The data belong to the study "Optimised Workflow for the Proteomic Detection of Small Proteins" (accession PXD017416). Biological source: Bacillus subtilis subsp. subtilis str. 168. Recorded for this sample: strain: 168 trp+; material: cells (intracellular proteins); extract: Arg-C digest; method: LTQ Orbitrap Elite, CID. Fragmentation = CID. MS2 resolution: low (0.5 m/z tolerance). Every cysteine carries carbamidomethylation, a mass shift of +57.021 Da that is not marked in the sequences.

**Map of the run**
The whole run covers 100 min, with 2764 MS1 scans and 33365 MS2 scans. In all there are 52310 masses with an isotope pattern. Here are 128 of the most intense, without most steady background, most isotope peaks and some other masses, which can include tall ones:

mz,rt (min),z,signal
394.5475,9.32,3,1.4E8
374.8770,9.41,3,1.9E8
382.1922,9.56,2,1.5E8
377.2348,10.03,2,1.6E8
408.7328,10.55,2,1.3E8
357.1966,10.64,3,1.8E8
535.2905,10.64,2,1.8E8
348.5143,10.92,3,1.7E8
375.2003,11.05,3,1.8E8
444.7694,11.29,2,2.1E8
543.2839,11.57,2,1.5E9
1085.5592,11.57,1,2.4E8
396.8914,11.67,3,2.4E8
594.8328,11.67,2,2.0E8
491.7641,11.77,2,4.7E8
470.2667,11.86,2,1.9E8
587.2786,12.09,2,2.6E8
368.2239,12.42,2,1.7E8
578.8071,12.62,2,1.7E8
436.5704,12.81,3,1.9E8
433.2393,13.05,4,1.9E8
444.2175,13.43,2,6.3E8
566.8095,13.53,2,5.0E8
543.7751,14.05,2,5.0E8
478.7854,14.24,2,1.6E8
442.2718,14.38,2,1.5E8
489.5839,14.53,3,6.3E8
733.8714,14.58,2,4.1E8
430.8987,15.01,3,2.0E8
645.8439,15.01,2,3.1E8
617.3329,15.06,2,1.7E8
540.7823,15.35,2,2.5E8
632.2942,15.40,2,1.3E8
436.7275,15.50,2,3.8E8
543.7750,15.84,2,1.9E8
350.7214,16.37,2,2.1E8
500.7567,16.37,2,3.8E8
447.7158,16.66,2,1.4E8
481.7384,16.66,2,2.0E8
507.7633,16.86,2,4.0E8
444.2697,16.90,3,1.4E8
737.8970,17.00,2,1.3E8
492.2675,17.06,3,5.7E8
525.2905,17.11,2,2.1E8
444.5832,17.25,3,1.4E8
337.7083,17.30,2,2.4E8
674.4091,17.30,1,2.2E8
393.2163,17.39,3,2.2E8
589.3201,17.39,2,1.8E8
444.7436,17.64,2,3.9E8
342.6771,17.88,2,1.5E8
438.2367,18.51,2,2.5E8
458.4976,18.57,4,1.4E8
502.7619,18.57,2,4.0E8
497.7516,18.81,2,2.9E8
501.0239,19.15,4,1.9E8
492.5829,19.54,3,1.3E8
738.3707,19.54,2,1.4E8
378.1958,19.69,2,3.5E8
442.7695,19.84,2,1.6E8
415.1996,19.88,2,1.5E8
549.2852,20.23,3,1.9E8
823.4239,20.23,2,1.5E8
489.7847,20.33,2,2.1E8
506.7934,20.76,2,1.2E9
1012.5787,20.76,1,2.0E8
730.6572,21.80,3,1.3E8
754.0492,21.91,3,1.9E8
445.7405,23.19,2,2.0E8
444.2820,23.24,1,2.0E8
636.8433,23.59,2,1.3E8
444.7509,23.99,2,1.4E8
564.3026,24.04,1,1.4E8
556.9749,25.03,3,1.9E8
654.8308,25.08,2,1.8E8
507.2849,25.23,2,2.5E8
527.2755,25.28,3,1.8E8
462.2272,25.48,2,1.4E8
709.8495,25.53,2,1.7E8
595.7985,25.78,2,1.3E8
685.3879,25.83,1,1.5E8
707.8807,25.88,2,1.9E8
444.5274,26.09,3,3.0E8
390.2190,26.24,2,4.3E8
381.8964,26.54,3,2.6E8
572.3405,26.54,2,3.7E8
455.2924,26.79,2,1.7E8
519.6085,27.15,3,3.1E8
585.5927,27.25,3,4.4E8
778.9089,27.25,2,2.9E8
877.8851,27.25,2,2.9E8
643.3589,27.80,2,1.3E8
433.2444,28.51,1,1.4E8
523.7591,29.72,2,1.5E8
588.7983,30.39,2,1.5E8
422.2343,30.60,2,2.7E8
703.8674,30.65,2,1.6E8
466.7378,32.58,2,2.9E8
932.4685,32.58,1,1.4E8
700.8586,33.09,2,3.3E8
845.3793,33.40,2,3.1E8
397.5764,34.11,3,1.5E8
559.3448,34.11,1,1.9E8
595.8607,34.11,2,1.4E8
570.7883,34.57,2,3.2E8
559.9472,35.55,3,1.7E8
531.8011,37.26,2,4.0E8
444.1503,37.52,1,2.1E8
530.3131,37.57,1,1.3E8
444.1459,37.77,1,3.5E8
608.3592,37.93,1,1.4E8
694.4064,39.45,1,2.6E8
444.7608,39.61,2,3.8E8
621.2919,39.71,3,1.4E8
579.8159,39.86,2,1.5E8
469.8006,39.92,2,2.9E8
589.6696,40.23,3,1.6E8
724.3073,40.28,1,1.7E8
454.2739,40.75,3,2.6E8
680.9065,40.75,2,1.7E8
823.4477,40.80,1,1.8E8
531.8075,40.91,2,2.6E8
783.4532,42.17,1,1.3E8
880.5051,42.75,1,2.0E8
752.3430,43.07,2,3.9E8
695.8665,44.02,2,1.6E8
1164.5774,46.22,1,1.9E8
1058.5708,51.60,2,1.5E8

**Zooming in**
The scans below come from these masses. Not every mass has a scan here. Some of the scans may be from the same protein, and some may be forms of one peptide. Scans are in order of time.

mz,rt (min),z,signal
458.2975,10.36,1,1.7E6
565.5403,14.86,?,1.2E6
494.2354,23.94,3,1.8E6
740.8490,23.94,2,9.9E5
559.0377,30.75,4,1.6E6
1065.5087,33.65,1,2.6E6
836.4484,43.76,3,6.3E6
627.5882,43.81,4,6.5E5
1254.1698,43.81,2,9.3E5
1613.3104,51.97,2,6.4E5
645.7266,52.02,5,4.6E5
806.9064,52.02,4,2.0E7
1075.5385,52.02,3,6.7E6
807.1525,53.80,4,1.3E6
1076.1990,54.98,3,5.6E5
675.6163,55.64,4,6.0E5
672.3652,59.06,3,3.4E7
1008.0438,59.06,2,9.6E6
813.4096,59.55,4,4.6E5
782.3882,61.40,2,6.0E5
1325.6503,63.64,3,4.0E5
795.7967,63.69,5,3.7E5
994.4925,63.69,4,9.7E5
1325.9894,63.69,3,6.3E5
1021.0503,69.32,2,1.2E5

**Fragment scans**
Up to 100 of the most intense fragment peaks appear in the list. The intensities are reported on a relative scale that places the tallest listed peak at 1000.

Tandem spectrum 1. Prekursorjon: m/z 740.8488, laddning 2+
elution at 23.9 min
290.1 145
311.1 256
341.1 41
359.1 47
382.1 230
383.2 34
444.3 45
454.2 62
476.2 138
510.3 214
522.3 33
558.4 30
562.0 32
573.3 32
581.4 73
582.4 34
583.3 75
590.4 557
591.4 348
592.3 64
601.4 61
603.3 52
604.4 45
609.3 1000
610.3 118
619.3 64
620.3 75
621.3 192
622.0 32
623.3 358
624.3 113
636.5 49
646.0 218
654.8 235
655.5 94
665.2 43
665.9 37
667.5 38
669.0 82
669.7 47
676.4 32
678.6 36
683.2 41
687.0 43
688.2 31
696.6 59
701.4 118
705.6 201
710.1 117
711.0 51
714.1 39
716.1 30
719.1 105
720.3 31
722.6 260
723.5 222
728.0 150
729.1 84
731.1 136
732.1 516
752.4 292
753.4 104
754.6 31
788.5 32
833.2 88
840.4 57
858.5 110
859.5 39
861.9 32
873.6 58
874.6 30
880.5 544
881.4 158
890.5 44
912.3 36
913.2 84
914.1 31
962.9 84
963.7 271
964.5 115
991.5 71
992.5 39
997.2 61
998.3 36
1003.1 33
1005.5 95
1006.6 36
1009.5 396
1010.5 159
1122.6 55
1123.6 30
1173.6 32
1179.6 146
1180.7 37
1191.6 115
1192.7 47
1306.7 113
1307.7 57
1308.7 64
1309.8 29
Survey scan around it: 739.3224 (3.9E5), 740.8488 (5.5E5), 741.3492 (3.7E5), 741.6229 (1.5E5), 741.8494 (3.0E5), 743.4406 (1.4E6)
Shortlist:
  ATEGLQ(deam)KEFGEDR	0.99
Protein: Pyruvate dehydrogenase E1 component subunit beta (pdhB, P21882)
Labelled peaks:
  290.1 y(2)
  476.2 y(4)
  623.3 y(5)
  752.4 y(6)
  880.5 y(7)
  1009.5 y(8)
  1122.6 y(9)
  1179.6 y(10)
  590.4 y(10)^2
  1308.7 y(11)
  654.8 y(11)^2
  705.6 y(12)^2
  359.1 b(4)
  601.4 b(6)
  858.5 b(8)
  1005.5 b(9)
  1191.6 b(11)
  1306.7 b(12)
  991.5 y(8)-18
  341.1 b(4)-18
  454.2 b(5)-18
  583.3 b(6)-18
  840.4 b(8)-18
  1173.6 b(11)-18
  444.3 a(5)
  573.3 a(6)
  701.4 a(7)
  732.1 precursor-18^2
  624.3 y(5) isotope
  753.4 y(6) isotope
  859.5 b(8) isotope
  881.4 y(7) isotope
  1006.6 b(9) isotope
  1010.5 y(8) isotope
  1123.6 y(9) isotope
  1180.7 y(10) isotope
  1192.7 b(11) isotope
  1307.7 b(12) isotope
  1309.8 y(11) isotope

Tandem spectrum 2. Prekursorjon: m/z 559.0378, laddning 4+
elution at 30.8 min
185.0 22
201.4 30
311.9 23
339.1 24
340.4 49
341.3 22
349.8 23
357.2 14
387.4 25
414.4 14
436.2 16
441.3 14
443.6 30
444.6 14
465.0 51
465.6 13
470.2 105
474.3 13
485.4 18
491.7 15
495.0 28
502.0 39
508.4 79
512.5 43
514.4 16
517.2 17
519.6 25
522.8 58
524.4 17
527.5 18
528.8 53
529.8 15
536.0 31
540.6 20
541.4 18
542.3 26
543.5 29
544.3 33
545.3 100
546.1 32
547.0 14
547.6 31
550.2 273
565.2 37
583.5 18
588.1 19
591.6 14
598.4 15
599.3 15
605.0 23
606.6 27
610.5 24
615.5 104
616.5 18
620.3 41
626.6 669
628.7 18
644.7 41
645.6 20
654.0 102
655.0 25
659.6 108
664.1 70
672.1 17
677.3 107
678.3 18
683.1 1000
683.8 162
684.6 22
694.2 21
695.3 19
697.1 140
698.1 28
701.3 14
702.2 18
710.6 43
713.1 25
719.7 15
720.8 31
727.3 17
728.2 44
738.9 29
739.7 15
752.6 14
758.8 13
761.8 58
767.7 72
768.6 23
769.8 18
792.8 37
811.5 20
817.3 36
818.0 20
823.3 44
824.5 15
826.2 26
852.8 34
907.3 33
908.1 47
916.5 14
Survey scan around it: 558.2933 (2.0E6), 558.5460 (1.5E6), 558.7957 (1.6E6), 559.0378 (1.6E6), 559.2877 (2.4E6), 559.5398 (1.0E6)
Shortlist:
  QEVPEEEYTIELGKADVKR	0.99
Protein: Pyruvate dehydrogenase E1 component subunit beta (pdhB, P21882)
Labelled peaks:
  615.5 y(11)^2
  697.1 y(12)^2
  626.6 y(16)^3
  659.6 y(17)^3

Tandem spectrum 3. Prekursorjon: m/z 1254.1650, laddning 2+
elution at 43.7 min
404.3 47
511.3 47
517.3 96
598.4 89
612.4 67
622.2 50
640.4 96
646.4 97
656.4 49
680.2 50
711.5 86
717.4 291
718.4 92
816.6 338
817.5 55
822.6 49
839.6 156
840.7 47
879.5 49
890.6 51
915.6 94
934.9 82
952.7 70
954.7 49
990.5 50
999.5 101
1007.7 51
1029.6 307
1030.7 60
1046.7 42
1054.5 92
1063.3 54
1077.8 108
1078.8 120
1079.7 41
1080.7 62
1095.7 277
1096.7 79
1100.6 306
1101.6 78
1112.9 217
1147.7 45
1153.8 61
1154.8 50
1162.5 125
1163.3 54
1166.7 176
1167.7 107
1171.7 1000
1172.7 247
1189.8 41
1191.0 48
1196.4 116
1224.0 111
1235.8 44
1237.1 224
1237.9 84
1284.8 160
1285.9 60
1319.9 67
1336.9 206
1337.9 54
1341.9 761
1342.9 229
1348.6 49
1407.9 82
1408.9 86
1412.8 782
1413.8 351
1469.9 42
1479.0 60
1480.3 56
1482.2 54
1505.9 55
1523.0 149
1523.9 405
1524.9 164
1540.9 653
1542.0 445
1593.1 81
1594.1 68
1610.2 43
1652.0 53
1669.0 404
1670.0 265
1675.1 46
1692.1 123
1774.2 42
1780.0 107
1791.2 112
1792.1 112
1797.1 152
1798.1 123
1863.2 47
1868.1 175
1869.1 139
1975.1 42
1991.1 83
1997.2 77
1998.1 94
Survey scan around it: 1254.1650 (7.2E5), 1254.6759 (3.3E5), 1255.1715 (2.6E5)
Shortlist:
  AIVVQEAQKQAGIAANVVAEINDR	0.99
Protein: Pyruvate dehydrogenase E1 component subunit beta (pdhB, P21882)
Labelled peaks:
  404.3 y(3)
  517.3 y(4)
  646.4 y(5)
  717.4 y(6)
  816.6 y(7)
  915.6 y(8)
  1029.6 y(9)
  1100.6 y(10)
  1171.7 y(11)
  1284.8 y(12)
  1341.9 y(13)
  1412.8 y(14)
  1540.9 y(15)
  1669.0 y(16)
  1797.1 y(17)
  1868.1 y(18)
  934.9 y(18)^2
  1997.2 y(19)
  999.5 y(19)^2
  1063.3 y(20)^2
  1112.9 y(21)^2
  1162.5 y(22)^2
  640.4 b(6)
  711.5 b(7)
  839.6 b(8)
  1095.7 b(10)
  1166.7 b(11)
  1336.9 b(13)
  1407.9 b(14)
  1479.0 b(15)
  1692.1 b(17)
  1791.2 b(18)
  1991.1 b(20)
  1153.8 y(11)-18
  1523.9 y(15)-17
  1652.0 y(16)-17
  1780.0 y(17)-17
  822.6 b(8)-17
  1077.8 b(10)-18
  1078.8 b(10)-17
  1319.9 b(13)-17
  1675.1 b(17)-17
  1774.2 b(18)-17
  718.4 y(6) isotope
  817.5 y(7) isotope
  840.7 b(8) isotope
  1030.7 y(9) isotope
  1079.7 b(10)-17 isotope
  1096.7 b(10) isotope
  1101.6 y(10) isotope
  1167.7 b(11) isotope
  1172.7 y(11) isotope
  1285.9 y(12) isotope
  1337.9 b(13) isotope
  1342.9 y(13) isotope
  1408.9 b(14) isotope
  1413.8 y(14) isotope
  1524.9 y(15)-17 isotope
  1542.0 y(15) isotope
  1670.0 y(16) isotope
  1792.1 b(18) isotope
  1798.1 y(17) isotope
  1869.1 y(18) isotope
  1998.1 y(19) isotope

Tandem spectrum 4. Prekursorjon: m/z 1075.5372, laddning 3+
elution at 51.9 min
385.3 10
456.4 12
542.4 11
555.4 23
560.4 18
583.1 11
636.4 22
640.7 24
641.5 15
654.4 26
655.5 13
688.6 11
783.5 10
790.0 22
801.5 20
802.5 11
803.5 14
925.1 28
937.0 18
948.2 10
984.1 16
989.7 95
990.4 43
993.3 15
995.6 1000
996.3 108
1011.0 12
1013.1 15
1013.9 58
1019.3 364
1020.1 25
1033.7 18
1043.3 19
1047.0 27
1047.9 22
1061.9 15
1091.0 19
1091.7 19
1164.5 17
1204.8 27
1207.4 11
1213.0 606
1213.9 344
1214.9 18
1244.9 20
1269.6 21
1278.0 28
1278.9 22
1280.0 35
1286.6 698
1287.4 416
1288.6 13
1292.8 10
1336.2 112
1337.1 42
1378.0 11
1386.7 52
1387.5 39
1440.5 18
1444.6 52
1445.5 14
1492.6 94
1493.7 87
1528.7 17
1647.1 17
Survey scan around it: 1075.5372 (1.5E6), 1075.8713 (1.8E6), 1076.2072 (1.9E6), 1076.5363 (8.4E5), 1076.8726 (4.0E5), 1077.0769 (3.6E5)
Shortlist:
  VAAPDTVFPFSQAESVWLPNHKDVLETAR	0.90
Protein: Pyruvate dehydrogenase E1 component subunit beta (pdhB, P21882)
Labelled peaks:
  790.0 y(13)^2
  1047.0 y(18)^2
  1213.0 y(21)^2
  1286.6 y(22)^2
  1336.2 y(23)^2
  1386.7 y(24)^2
  1492.6 y(26)^2
  995.6 y(26)^3
  1019.3 y(27)^3
  555.4 b(6)
  654.4 b(7)
  801.5 b(8)
  1269.6 b(23)^2
  636.4 b(7)-18
  655.5 b(7) isotope
  802.5 b(8) isotope

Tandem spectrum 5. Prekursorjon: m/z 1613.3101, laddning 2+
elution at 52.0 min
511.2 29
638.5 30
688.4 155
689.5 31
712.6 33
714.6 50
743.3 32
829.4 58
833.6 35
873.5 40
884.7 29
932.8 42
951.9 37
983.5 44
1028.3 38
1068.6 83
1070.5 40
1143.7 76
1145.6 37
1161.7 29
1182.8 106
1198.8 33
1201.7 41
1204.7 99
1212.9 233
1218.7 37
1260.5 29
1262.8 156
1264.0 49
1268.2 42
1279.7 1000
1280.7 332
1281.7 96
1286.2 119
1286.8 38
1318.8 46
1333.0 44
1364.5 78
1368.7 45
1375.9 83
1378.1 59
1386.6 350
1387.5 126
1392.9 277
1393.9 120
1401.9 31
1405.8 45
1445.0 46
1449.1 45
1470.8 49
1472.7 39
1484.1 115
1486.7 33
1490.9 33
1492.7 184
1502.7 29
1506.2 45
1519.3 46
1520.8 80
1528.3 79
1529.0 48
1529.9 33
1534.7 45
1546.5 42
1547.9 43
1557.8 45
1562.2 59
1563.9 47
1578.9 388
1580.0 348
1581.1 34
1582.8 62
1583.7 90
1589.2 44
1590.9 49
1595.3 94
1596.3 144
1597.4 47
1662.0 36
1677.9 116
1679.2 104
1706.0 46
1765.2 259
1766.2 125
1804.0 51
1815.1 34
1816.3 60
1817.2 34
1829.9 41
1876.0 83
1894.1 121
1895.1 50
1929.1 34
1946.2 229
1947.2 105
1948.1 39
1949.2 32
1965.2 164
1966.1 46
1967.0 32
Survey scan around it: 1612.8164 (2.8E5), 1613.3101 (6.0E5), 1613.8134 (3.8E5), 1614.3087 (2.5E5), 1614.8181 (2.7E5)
Shortlist:
  VAAPDTVFPFSQAESVWLPNHKDVLETAR picked at isotope +1	0.55
  VAAPDTVFPFSQ(deam)AESVWLPNHKDVLETAR	0.15
  VAAPDTVFPFSQAESVWLPN(deam)HKDVLETAR	0.05
  other	0.25
Protein: Pyruvate dehydrogenase E1 component subunit beta (pdhB, P21882), if the peptide is right
Labelled peaks, taking the likeliest candidate:
  688.4 y(6)
  1068.6 y(9)
  1182.8 y(10)
  1279.7 y(11)
  1392.9 y(12)
  1578.9 y(13)
  1677.9 y(14)
  1765.2 y(15)
  1894.1 y(16)
  1965.2 y(17)
  1212.9 y(21)^2
  1286.2 y(22)^2
  1386.6 y(24)^2
  1492.7 y(26)^2
  1547.9 b(15)
  1946.2 b(18)
  1262.8 y(11)-17
  1375.9 y(12)-17
  1876.0 y(16)-18
  1815.1 b(17)-18
  1929.1 b(18)-17
  689.5 y(6) isotope
  1280.7 y(11) isotope
  1393.9 y(12) isotope
  1580.0 y(13) isotope
  1766.2 y(15) isotope
  1895.1 y(16) isotope
  1947.2 b(18) isotope
  1966.1 y(17) isotope

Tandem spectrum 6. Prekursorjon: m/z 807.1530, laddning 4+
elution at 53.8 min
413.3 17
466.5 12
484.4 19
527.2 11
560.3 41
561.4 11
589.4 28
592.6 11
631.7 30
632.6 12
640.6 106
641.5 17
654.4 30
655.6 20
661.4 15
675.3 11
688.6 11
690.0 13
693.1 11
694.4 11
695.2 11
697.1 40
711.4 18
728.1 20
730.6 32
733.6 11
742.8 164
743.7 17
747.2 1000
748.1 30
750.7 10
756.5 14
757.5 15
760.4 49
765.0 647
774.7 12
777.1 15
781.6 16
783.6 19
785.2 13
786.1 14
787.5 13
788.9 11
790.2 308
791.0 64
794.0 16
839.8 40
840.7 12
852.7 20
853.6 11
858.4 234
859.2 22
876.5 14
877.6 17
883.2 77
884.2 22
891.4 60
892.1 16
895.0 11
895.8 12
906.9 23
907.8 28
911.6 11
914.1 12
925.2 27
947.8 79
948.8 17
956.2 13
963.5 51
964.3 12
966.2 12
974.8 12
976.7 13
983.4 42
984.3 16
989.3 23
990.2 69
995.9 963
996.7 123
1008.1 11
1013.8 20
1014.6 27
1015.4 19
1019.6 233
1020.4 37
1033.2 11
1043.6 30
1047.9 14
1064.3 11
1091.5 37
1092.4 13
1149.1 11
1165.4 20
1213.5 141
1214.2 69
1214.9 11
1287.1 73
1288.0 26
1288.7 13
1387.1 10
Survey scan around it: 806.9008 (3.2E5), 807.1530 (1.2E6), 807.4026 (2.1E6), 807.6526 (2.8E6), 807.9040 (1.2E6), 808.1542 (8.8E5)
Compared with scan 4, this peptide measures about 0.99 Da heavier. The peaks in common include scan 4's b(7), y(13)^2, y(21)^2, y(26)^3 and y(27)^3.
Shortlist:
  VAAPDTVFPFSQAESVWLPN(deam)HKDVLETAR	0.75
  VAAPDTVFPFSQ(deam)AESVWLPNHKDVLETAR	0.10
  other	0.15
The peaks do not settle the modification site.
Protein: Pyruvate dehydrogenase E1 component subunit beta (pdhB, P21882)
Labelled peaks, taking the likeliest candidate:
  589.4 y(5)
  640.6 y(11)^2
  790.2 y(13)^2
  1213.5 y(21)^2
  858.4 y(22)^3
  995.9 y(26)^3
  1019.6 y(27)^3
  654.4 b(7)

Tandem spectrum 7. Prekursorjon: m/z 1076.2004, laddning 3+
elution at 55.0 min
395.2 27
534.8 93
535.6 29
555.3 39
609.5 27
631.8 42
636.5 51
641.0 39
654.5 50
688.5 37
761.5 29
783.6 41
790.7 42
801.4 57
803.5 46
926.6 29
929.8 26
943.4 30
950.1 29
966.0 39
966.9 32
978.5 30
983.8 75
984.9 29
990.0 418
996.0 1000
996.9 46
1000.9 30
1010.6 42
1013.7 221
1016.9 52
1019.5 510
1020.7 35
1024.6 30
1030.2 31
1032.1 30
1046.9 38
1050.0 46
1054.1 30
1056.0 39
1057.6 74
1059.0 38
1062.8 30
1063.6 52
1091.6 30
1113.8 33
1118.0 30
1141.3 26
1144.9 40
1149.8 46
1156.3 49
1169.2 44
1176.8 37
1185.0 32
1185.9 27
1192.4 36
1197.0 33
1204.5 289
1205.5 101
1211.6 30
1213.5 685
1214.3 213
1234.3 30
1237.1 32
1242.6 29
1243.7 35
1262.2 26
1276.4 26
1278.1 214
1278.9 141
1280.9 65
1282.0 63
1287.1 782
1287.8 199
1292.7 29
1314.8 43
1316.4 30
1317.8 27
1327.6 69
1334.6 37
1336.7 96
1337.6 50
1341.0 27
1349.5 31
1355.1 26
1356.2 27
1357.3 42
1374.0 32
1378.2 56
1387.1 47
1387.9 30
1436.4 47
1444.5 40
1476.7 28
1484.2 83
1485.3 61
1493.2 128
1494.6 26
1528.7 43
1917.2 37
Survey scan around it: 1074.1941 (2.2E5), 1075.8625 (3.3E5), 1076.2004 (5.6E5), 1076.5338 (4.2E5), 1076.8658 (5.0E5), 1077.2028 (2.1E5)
Compared with scan 4, the neutral mass is about 1.99 Da heavier. The peaks in common include that scan's b(6), b(7), b(8), y(21)^2, y(22)^2, y(26)^3 and y(27)^3.
Shortlist:
  VAAPDTVFPFSQ(deam)AESVWLPN(deam)HKDVLETAR	0.70
  other	0.30
Protein: Pyruvate dehydrogenase E1 component subunit beta (pdhB, P21882), if the peptide is right
Labelled peaks:
  803.5 y(7)
  534.8 y(9)^2
  1091.6 y(19)^2
  1213.5 y(21)^2
  1287.1 y(22)^2
  1336.7 y(23)^2
  1493.2 y(26)^2
  996.0 y(26)^3
  1019.5 y(27)^3
  555.3 b(6)
  654.5 b(7)
  801.4 b(8)
  1278.1 y(22)-18^2
  1484.2 y(26)-18^2
  990.0 y(26)-18^3
  1013.7 b(19)-18^2 or y(27)-18^3
  1204.5 y(21)-18^2 or b(22)-17^2

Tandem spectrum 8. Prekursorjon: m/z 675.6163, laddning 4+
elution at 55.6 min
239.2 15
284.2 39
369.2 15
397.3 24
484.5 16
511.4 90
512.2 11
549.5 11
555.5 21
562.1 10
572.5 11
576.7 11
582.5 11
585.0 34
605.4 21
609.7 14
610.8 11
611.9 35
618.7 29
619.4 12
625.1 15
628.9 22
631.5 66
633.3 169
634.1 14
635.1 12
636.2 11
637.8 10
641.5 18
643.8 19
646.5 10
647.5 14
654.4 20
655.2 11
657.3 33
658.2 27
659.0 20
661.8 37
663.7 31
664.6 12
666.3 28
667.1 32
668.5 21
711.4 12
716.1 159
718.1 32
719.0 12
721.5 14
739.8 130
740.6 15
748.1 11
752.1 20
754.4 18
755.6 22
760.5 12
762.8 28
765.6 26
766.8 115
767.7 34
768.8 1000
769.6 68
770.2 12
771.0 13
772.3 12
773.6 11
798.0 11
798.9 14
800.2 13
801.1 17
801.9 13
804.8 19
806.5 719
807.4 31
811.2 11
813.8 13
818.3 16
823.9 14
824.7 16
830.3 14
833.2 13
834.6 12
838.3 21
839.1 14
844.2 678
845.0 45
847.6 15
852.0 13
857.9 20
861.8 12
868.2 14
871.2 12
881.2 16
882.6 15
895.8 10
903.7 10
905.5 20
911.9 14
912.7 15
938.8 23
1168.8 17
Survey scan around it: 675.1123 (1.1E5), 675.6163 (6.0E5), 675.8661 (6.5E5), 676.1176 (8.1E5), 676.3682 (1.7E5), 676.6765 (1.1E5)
Shortlist:
  GLLISAIRDNDPVVFLEHMKLYR	0.99
Protein: Pyruvate dehydrogenase E1 component subunit beta (pdhB, P21882)
Labelled peaks:
  718.1 y(11)^2
  766.8 y(12)^2
  511.4 y(12)^3
  938.8 y(15)^2
  716.1 y(17)^3
  739.8 y(18)^3
  768.8 y(19)^3
  844.2 y(21)^3
  284.2 b(3)
  397.3 b(4)
  555.5 b(6)
  585.0 b(11)^2
  633.3 b(12)^2

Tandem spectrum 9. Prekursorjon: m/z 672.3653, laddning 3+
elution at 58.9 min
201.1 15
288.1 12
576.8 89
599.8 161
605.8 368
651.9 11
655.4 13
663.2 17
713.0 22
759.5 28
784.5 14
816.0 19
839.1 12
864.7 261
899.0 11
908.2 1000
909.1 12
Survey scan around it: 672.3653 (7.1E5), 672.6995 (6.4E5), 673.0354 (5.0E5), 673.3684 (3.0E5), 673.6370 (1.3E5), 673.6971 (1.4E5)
Shortlist:
  TVSPLDIDTIIASVEKTGR	0.60
  other	0.40
Protein: Pyruvate dehydrogenase E1 component subunit beta (pdhB, P21882), if the peptide is right
Labelled peaks:
  864.7 y(16)^2
  576.8 y(16)^3
  908.2 y(17)^2
  605.8 y(17)^3
  201.1 b(2)
  599.8 y(17)-18^3

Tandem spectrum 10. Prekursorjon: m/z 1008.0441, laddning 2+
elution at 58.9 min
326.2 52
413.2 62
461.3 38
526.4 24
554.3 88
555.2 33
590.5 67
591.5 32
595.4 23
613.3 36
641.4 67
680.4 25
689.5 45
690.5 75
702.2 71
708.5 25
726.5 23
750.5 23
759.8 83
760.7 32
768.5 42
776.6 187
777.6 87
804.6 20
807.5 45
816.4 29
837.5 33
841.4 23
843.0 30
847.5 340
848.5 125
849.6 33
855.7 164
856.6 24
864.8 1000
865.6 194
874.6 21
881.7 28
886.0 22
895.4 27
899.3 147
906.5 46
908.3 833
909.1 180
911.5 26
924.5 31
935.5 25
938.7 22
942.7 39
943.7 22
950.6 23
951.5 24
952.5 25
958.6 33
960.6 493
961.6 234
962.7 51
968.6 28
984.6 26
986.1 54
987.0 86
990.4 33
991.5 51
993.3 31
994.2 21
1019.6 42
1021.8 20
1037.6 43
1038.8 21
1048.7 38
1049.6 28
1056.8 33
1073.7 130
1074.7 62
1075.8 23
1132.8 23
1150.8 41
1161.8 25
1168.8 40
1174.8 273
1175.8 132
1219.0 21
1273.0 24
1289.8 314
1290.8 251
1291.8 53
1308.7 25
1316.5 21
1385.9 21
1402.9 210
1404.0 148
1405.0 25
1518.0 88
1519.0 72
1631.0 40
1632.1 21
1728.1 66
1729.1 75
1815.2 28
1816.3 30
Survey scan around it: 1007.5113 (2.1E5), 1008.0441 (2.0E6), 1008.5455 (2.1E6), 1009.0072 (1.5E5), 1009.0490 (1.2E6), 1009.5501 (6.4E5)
Shortlist:
  TVSPLDIDTIIASVEKTGR	0.99
Protein: Pyruvate dehydrogenase E1 component subunit beta (pdhB, P21882)
Labelled peaks:
  461.3 y(4)
  590.5 y(5)
  689.5 y(6)
  776.6 y(7)
  847.5 y(8)
  960.6 y(9)
  1073.7 y(10)
  1174.8 y(11)
  1289.8 y(12)
  1402.9 y(13)
  1518.0 y(14)
  759.8 y(14)^2
  1631.0 y(15)
  1728.1 y(16)
  864.8 y(16)^2
  908.3 y(17)^2
  613.3 b(6)
  726.5 b(7)
  1168.8 b(11)
  1056.8 y(10)-17
  1385.9 y(13)-17
  855.7 y(16)-18^2
  899.3 y(17)-18^2
  595.4 b(6)-18
  708.5 b(7)-18
  924.5 b(9)-18
  1037.6 b(10)-18
  1308.7 b(13)-18
  591.5 y(5) isotope
  777.6 y(7) isotope
  848.5 y(8) isotope
  961.6 y(9) isotope
  1038.8 b(10)-18 isotope
  1074.7 y(10) isotope
  1175.8 y(11) isotope
  1290.8 y(12) isotope
  1404.0 y(13) isotope
  1519.0 y(14) isotope
  1632.1 y(15) isotope
  1729.1 y(16) isotope

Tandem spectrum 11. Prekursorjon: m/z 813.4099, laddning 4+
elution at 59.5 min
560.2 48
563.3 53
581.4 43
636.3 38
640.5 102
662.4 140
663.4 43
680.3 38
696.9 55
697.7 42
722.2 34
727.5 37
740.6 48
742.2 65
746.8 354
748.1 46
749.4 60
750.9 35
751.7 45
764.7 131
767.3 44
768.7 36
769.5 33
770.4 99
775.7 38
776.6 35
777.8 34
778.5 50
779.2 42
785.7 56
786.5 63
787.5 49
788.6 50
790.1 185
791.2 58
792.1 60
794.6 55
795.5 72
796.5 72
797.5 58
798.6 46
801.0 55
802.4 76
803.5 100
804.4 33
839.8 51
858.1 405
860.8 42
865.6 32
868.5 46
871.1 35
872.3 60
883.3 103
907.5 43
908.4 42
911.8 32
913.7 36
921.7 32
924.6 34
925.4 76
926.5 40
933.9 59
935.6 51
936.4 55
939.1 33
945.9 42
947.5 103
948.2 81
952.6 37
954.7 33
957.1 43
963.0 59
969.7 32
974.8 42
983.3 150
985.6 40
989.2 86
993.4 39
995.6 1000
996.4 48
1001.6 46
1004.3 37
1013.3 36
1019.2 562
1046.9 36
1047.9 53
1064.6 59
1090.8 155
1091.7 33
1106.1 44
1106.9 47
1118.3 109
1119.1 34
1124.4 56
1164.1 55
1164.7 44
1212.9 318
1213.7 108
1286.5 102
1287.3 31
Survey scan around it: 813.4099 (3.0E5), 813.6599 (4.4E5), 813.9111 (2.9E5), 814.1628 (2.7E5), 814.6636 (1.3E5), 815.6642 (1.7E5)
Compared with scan 4, this peptide measures about 26.02 Da heavier. Shared peaks include that scan's y(13)^2, y(21)^2, y(26)^3 and y(27)^3. Moved by the same mass: that scan's b(6) to 581.4, b(7) to 680.3.
Shortlist:
  (+26)-VAAPDTVFPFSQAESVWLPNHKDVLETAR	0.70
  other	0.30
Protein: Pyruvate dehydrogenase E1 component subunit beta (pdhB, P21882), if the peptide is right
Labelled peaks:
  803.5 y(7)
  640.5 y(11)^2
  790.1 y(13)^2
  883.3 y(15)^2
  947.5 y(16)^2
  983.3 y(17)^2
  1090.8 y(19)^2
  1212.9 y(21)^2
  858.1 y(22)^3
  995.6 y(26)^3
  1019.2 y(27)^3
  581.4 b(6)
  680.3 b(7)
  662.4 b(7)-18
  1286.5 b(12) or y(22)^2
  663.4 b(7)-18 isotope
  804.4 y(7) isotope

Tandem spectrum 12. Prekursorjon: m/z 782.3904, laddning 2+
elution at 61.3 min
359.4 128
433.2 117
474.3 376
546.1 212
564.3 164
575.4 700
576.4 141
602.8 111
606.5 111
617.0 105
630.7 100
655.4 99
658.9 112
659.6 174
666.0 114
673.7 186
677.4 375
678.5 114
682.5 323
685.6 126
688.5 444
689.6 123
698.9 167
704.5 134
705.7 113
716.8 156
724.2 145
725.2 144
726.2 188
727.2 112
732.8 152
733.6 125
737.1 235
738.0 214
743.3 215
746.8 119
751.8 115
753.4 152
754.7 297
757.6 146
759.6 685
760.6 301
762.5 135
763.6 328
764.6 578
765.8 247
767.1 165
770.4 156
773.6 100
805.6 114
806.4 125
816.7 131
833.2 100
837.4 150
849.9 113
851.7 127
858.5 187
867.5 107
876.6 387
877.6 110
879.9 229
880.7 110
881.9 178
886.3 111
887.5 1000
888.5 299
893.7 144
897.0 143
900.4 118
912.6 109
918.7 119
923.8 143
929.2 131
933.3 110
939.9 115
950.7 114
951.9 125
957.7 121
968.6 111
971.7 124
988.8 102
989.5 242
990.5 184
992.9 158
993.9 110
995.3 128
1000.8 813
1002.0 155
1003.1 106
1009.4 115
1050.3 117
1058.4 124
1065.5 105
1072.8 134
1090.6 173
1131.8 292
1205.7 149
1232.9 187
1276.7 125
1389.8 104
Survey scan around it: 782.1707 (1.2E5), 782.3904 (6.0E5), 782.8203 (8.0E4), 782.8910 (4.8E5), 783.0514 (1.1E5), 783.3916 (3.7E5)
Shortlist:
  AQ(deam)MTMIQAITDALR	0.98
Protein: Pyruvate dehydrogenase E1 component subunit beta (pdhB, P21882)
Labelled peaks:
  359.4 y(3)
  474.3 y(4)
  575.4 y(5)
  688.5 y(6)
  759.6 y(7)
  887.5 y(8)
  1000.8 y(9)
  1131.8 y(10)
  1232.9 y(11)
  682.5 y(12)^2
  433.2 b(4)
  564.3 b(5)
  677.4 b(6)
  805.6 b(7)
  876.6 b(8)
  989.5 b(9)
  1090.6 b(10)
  1205.7 b(11)
  1276.7 b(12)
  1389.8 b(13)
  858.5 b(8)-18
  971.7 b(9)-18
  773.6 precursor-18^2
  576.4 y(5) isotope
  678.5 b(6) isotope
  689.6 y(6) isotope
  760.6 y(7) isotope
  877.6 b(8) isotope
  888.5 y(8) isotope
  990.5 b(9) isotope

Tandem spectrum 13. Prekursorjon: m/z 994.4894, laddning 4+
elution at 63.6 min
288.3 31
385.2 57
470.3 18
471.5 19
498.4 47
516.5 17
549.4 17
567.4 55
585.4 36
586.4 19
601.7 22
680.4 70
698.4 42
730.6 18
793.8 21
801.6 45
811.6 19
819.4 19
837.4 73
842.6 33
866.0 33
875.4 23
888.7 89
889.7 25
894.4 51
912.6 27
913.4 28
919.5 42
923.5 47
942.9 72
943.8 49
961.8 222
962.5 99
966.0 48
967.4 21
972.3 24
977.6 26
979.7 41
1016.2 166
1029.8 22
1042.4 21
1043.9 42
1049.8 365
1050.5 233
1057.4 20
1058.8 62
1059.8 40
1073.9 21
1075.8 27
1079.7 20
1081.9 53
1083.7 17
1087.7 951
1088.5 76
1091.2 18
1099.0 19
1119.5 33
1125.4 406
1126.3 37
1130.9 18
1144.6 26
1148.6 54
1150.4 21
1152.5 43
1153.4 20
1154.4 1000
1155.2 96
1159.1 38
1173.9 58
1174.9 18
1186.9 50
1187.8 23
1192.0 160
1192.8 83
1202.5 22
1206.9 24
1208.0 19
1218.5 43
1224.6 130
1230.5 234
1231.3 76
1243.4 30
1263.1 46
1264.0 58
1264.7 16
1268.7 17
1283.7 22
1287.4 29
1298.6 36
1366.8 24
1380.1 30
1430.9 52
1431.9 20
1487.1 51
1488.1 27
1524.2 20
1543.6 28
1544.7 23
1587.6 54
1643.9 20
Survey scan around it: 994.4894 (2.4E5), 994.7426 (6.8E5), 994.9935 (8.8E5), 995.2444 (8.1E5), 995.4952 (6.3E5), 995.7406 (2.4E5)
Shortlist:
  EGTDLSIITYGAMVHESLKAADELEKDGISAEVVDLR	0.99
Protein: Pyruvate dehydrogenase E1 component subunit beta (pdhB, P21882)
Labelled peaks:
  601.7 y(5)
  801.6 y(7)
  888.7 y(8)
  1058.8 y(10)
  1173.9 y(11)
  1430.9 y(13)
  1029.8 y(19)^2
  961.8 y(27)^3
  1016.2 y(28)^3
  1049.8 y(29)^3
  1154.4 y(32)^3
  498.4 b(5)-18
  585.4 b(6)-18
  912.6 b(9)-18
  1050.5 b(20)-18^2
  1192.0 y(33)^3 or b(34)^3
  889.7 y(8) isotope
  1059.8 y(10) isotope
  1174.9 y(11) isotope
  1431.9 y(13) isotope

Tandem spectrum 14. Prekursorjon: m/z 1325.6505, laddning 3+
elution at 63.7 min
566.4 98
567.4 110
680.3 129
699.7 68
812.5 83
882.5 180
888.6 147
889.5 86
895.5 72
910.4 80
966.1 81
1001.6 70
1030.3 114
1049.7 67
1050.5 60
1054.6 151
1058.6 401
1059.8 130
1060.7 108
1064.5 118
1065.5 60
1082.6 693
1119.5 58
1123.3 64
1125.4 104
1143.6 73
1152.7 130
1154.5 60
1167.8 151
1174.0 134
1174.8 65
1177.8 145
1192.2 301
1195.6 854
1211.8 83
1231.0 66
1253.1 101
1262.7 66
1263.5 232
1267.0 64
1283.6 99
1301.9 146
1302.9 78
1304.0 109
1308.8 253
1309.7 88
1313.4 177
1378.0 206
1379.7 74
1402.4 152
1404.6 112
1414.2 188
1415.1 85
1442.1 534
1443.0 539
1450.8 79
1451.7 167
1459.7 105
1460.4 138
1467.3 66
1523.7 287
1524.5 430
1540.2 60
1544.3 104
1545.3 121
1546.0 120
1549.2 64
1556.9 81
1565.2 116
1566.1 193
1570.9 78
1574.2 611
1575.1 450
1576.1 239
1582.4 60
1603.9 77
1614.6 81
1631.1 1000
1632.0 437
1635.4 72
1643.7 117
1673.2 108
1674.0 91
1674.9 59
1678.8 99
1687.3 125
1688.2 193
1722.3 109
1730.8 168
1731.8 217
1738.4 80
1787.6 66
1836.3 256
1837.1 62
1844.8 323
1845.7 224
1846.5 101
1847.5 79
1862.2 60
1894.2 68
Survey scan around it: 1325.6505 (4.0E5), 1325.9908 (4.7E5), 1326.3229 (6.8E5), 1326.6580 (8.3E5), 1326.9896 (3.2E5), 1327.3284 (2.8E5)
Same neutral mass as scan 13, at another charge and at about the same time. Recurring here: that scan's y(8), y(10) and y(29)^3.
Shortlist:
  EGTDLSIITYGAMVHESLKAADELEKDGISAEVVDLR	0.90
Protein: Pyruvate dehydrogenase E1 component subunit beta (pdhB, P21882)
Labelled peaks:
  888.6 y(8)
  1001.6 y(9)
  1058.6 y(10)
  1301.9 y(12)
  1262.7 y(23)^2
  1378.0 y(25)^2
  1442.1 y(27)^2
  1523.7 y(28)^2
  1574.2 y(29)^2
  1049.7 y(29)^3
  1730.8 y(32)^2
  1451.7 b(14)
  1544.3 b(29)^2
  1082.6 b(31)^3
  1688.2 b(32)^2
  1283.6 y(12)-18
  1570.9 b(15)-18
  1844.8 y(34)^2 or b(35)^2
  889.5 y(8) isotope
  1059.8 y(10) isotope
  1302.9 y(12) isotope

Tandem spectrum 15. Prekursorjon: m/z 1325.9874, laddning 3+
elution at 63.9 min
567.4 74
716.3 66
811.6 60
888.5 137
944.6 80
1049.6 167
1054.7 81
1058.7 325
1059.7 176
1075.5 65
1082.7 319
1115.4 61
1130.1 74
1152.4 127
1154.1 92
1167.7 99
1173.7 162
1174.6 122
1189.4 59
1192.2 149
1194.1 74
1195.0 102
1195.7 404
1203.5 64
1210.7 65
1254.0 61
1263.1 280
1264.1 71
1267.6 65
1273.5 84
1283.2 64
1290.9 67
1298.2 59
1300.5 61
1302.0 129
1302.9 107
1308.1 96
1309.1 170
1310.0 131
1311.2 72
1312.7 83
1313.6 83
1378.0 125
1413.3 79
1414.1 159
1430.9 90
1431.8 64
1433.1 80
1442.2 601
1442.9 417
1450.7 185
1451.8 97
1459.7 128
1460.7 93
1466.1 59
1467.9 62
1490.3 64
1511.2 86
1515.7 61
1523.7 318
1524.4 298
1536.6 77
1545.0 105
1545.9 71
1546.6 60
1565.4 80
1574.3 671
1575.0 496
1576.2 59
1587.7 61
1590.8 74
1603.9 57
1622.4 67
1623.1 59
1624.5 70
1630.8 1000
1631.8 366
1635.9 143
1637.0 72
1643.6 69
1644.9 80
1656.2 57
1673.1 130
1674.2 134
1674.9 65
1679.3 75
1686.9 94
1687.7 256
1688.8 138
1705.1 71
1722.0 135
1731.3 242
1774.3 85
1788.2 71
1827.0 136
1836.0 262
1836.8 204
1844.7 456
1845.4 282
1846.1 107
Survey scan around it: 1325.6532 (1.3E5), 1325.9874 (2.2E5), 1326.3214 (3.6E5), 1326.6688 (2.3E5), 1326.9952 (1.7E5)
Shortlist: no confident match

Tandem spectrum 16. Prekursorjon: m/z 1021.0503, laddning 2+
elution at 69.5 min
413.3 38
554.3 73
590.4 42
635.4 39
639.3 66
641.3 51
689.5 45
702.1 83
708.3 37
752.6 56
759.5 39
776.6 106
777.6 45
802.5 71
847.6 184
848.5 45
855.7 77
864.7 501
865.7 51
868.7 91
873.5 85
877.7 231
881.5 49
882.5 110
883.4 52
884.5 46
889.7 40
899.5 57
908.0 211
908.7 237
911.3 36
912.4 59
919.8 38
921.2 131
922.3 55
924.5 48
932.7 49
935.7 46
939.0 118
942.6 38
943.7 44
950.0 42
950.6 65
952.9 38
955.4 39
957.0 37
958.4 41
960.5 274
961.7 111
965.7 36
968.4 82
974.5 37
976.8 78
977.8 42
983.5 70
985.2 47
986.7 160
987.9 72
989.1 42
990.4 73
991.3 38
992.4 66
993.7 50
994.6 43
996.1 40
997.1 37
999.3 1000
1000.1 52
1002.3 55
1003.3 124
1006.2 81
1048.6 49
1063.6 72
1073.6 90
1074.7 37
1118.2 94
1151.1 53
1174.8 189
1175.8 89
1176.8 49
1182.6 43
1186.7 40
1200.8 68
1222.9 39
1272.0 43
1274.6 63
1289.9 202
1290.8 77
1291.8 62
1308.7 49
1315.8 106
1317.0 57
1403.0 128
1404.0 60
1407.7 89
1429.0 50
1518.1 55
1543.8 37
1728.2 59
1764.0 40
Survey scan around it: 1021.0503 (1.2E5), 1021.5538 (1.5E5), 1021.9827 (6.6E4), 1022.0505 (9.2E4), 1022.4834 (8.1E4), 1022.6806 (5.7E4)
Relative to scan 10, this peptide measures about 26.01 Da heavier. Shared peaks include that scan's y(10), y(11), y(12), y(13), y(14), y(16), y(16)^2 and y(17)^2. Shifted by that mass: that scan's b(6) to 639.3, b(7) to 752.6.
Shortlist:
  (+26)-TVSPLDIDTIIASVEKTGR	0.85
  other	0.15
Protein: Pyruvate dehydrogenase E1 component subunit beta (pdhB, P21882)
Labelled peaks:
  590.4 y(5)
  689.5 y(6)
  776.6 y(7)
  847.6 y(8)
  960.5 y(9)
  1073.6 y(10)
  1174.8 y(11)
  1289.9 y(12)
  1403.0 y(13)
  702.1 y(13)^2
  1518.1 y(14)
  1728.2 y(16)
  864.7 y(16)^2
  908.0 y(17)^2
  639.3 b(6)
  752.6 b(7)
  968.4 b(9)
  942.6 y(9)-18
  950.6 b(9)-18
  1063.6 b(10)-18
  777.6 y(7) isotope
  848.5 y(8) isotope
  961.7 y(9) isotope
  1074.7 y(10) isotope
  1175.8 y(11) isotope
  1290.8 y(12) isotope
  1404.0 y(13) isotope

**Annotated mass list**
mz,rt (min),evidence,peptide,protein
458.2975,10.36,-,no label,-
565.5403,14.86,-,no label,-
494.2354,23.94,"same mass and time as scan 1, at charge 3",ATEGLQ(deam)KEFGEDR,pdhB
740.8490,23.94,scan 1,ATEGLQ(deam)KEFGEDR,pdhB
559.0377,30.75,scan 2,QEVPEEEYTIELGKADVKR,pdhB
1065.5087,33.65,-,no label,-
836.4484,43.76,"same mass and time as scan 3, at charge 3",AIVVQEAQKQAGIAANVVAEINDR,pdhB
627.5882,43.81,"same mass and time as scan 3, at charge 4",AIVVQEAQKQAGIAANVVAEINDR,pdhB
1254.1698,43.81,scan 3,AIVVQEAQKQAGIAANVVAEINDR,pdhB
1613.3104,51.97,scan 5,VAAPDTVFPFSQAESVWLPNHKDVLETAR picked at isotope +1 (uncertain),"pdhB, if the peptide is right"
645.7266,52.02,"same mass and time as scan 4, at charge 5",VAAPDTVFPFSQAESVWLPNHKDVLETAR,pdhB
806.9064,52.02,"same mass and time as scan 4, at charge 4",VAAPDTVFPFSQAESVWLPNHKDVLETAR,pdhB
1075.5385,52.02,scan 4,VAAPDTVFPFSQAESVWLPNHKDVLETAR,pdhB
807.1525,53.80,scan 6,VAAPDTVFPFSQAESVWLPN(deam)HKDVLETAR (site uncertain),pdhB
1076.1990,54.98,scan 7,VAAPDTVFPFSQ(deam)AESVWLPN(deam)HKDVLETAR (uncertain),"pdhB, if the peptide is right"
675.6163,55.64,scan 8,GLLISAIRDNDPVVFLEHMKLYR,pdhB
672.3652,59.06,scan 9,TVSPLDIDTIIASVEKTGR (uncertain),"pdhB, if the peptide is right"
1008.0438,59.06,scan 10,TVSPLDIDTIIASVEKTGR,pdhB
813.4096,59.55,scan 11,(+26)-VAAPDTVFPFSQAESVWLPNHKDVLETAR (uncertain),"pdhB, if the peptide is right"
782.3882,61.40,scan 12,AQ(deam)MTMIQAITDALR,pdhB
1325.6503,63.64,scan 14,EGTDLSIITYGAMVHESLKAADELEKDGISAEVVDLR,pdhB
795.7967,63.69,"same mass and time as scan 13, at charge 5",EGTDLSIITYGAMVHESLKAADELEKDGISAEVVDLR,pdhB
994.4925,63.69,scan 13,EGTDLSIITYGAMVHESLKAADELEKDGISAEVVDLR,pdhB
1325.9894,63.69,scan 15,no label,-
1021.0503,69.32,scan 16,(+26)-TVSPLDIDTIIASVEKTGR,pdhB

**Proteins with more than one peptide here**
- Scans 1, 2, 3, 4, 6, 8, 10, 12, 13, 14 and 16: 8 peptides of Pyruvate dehydrogenase E1 component subunit beta (pdhB, P21882). These scans cover residues 2-15, 40-52, 156-178, 182-280 and 292-320 of its 325 residues. Scans 5, 7, 9 and 11 may belong here too.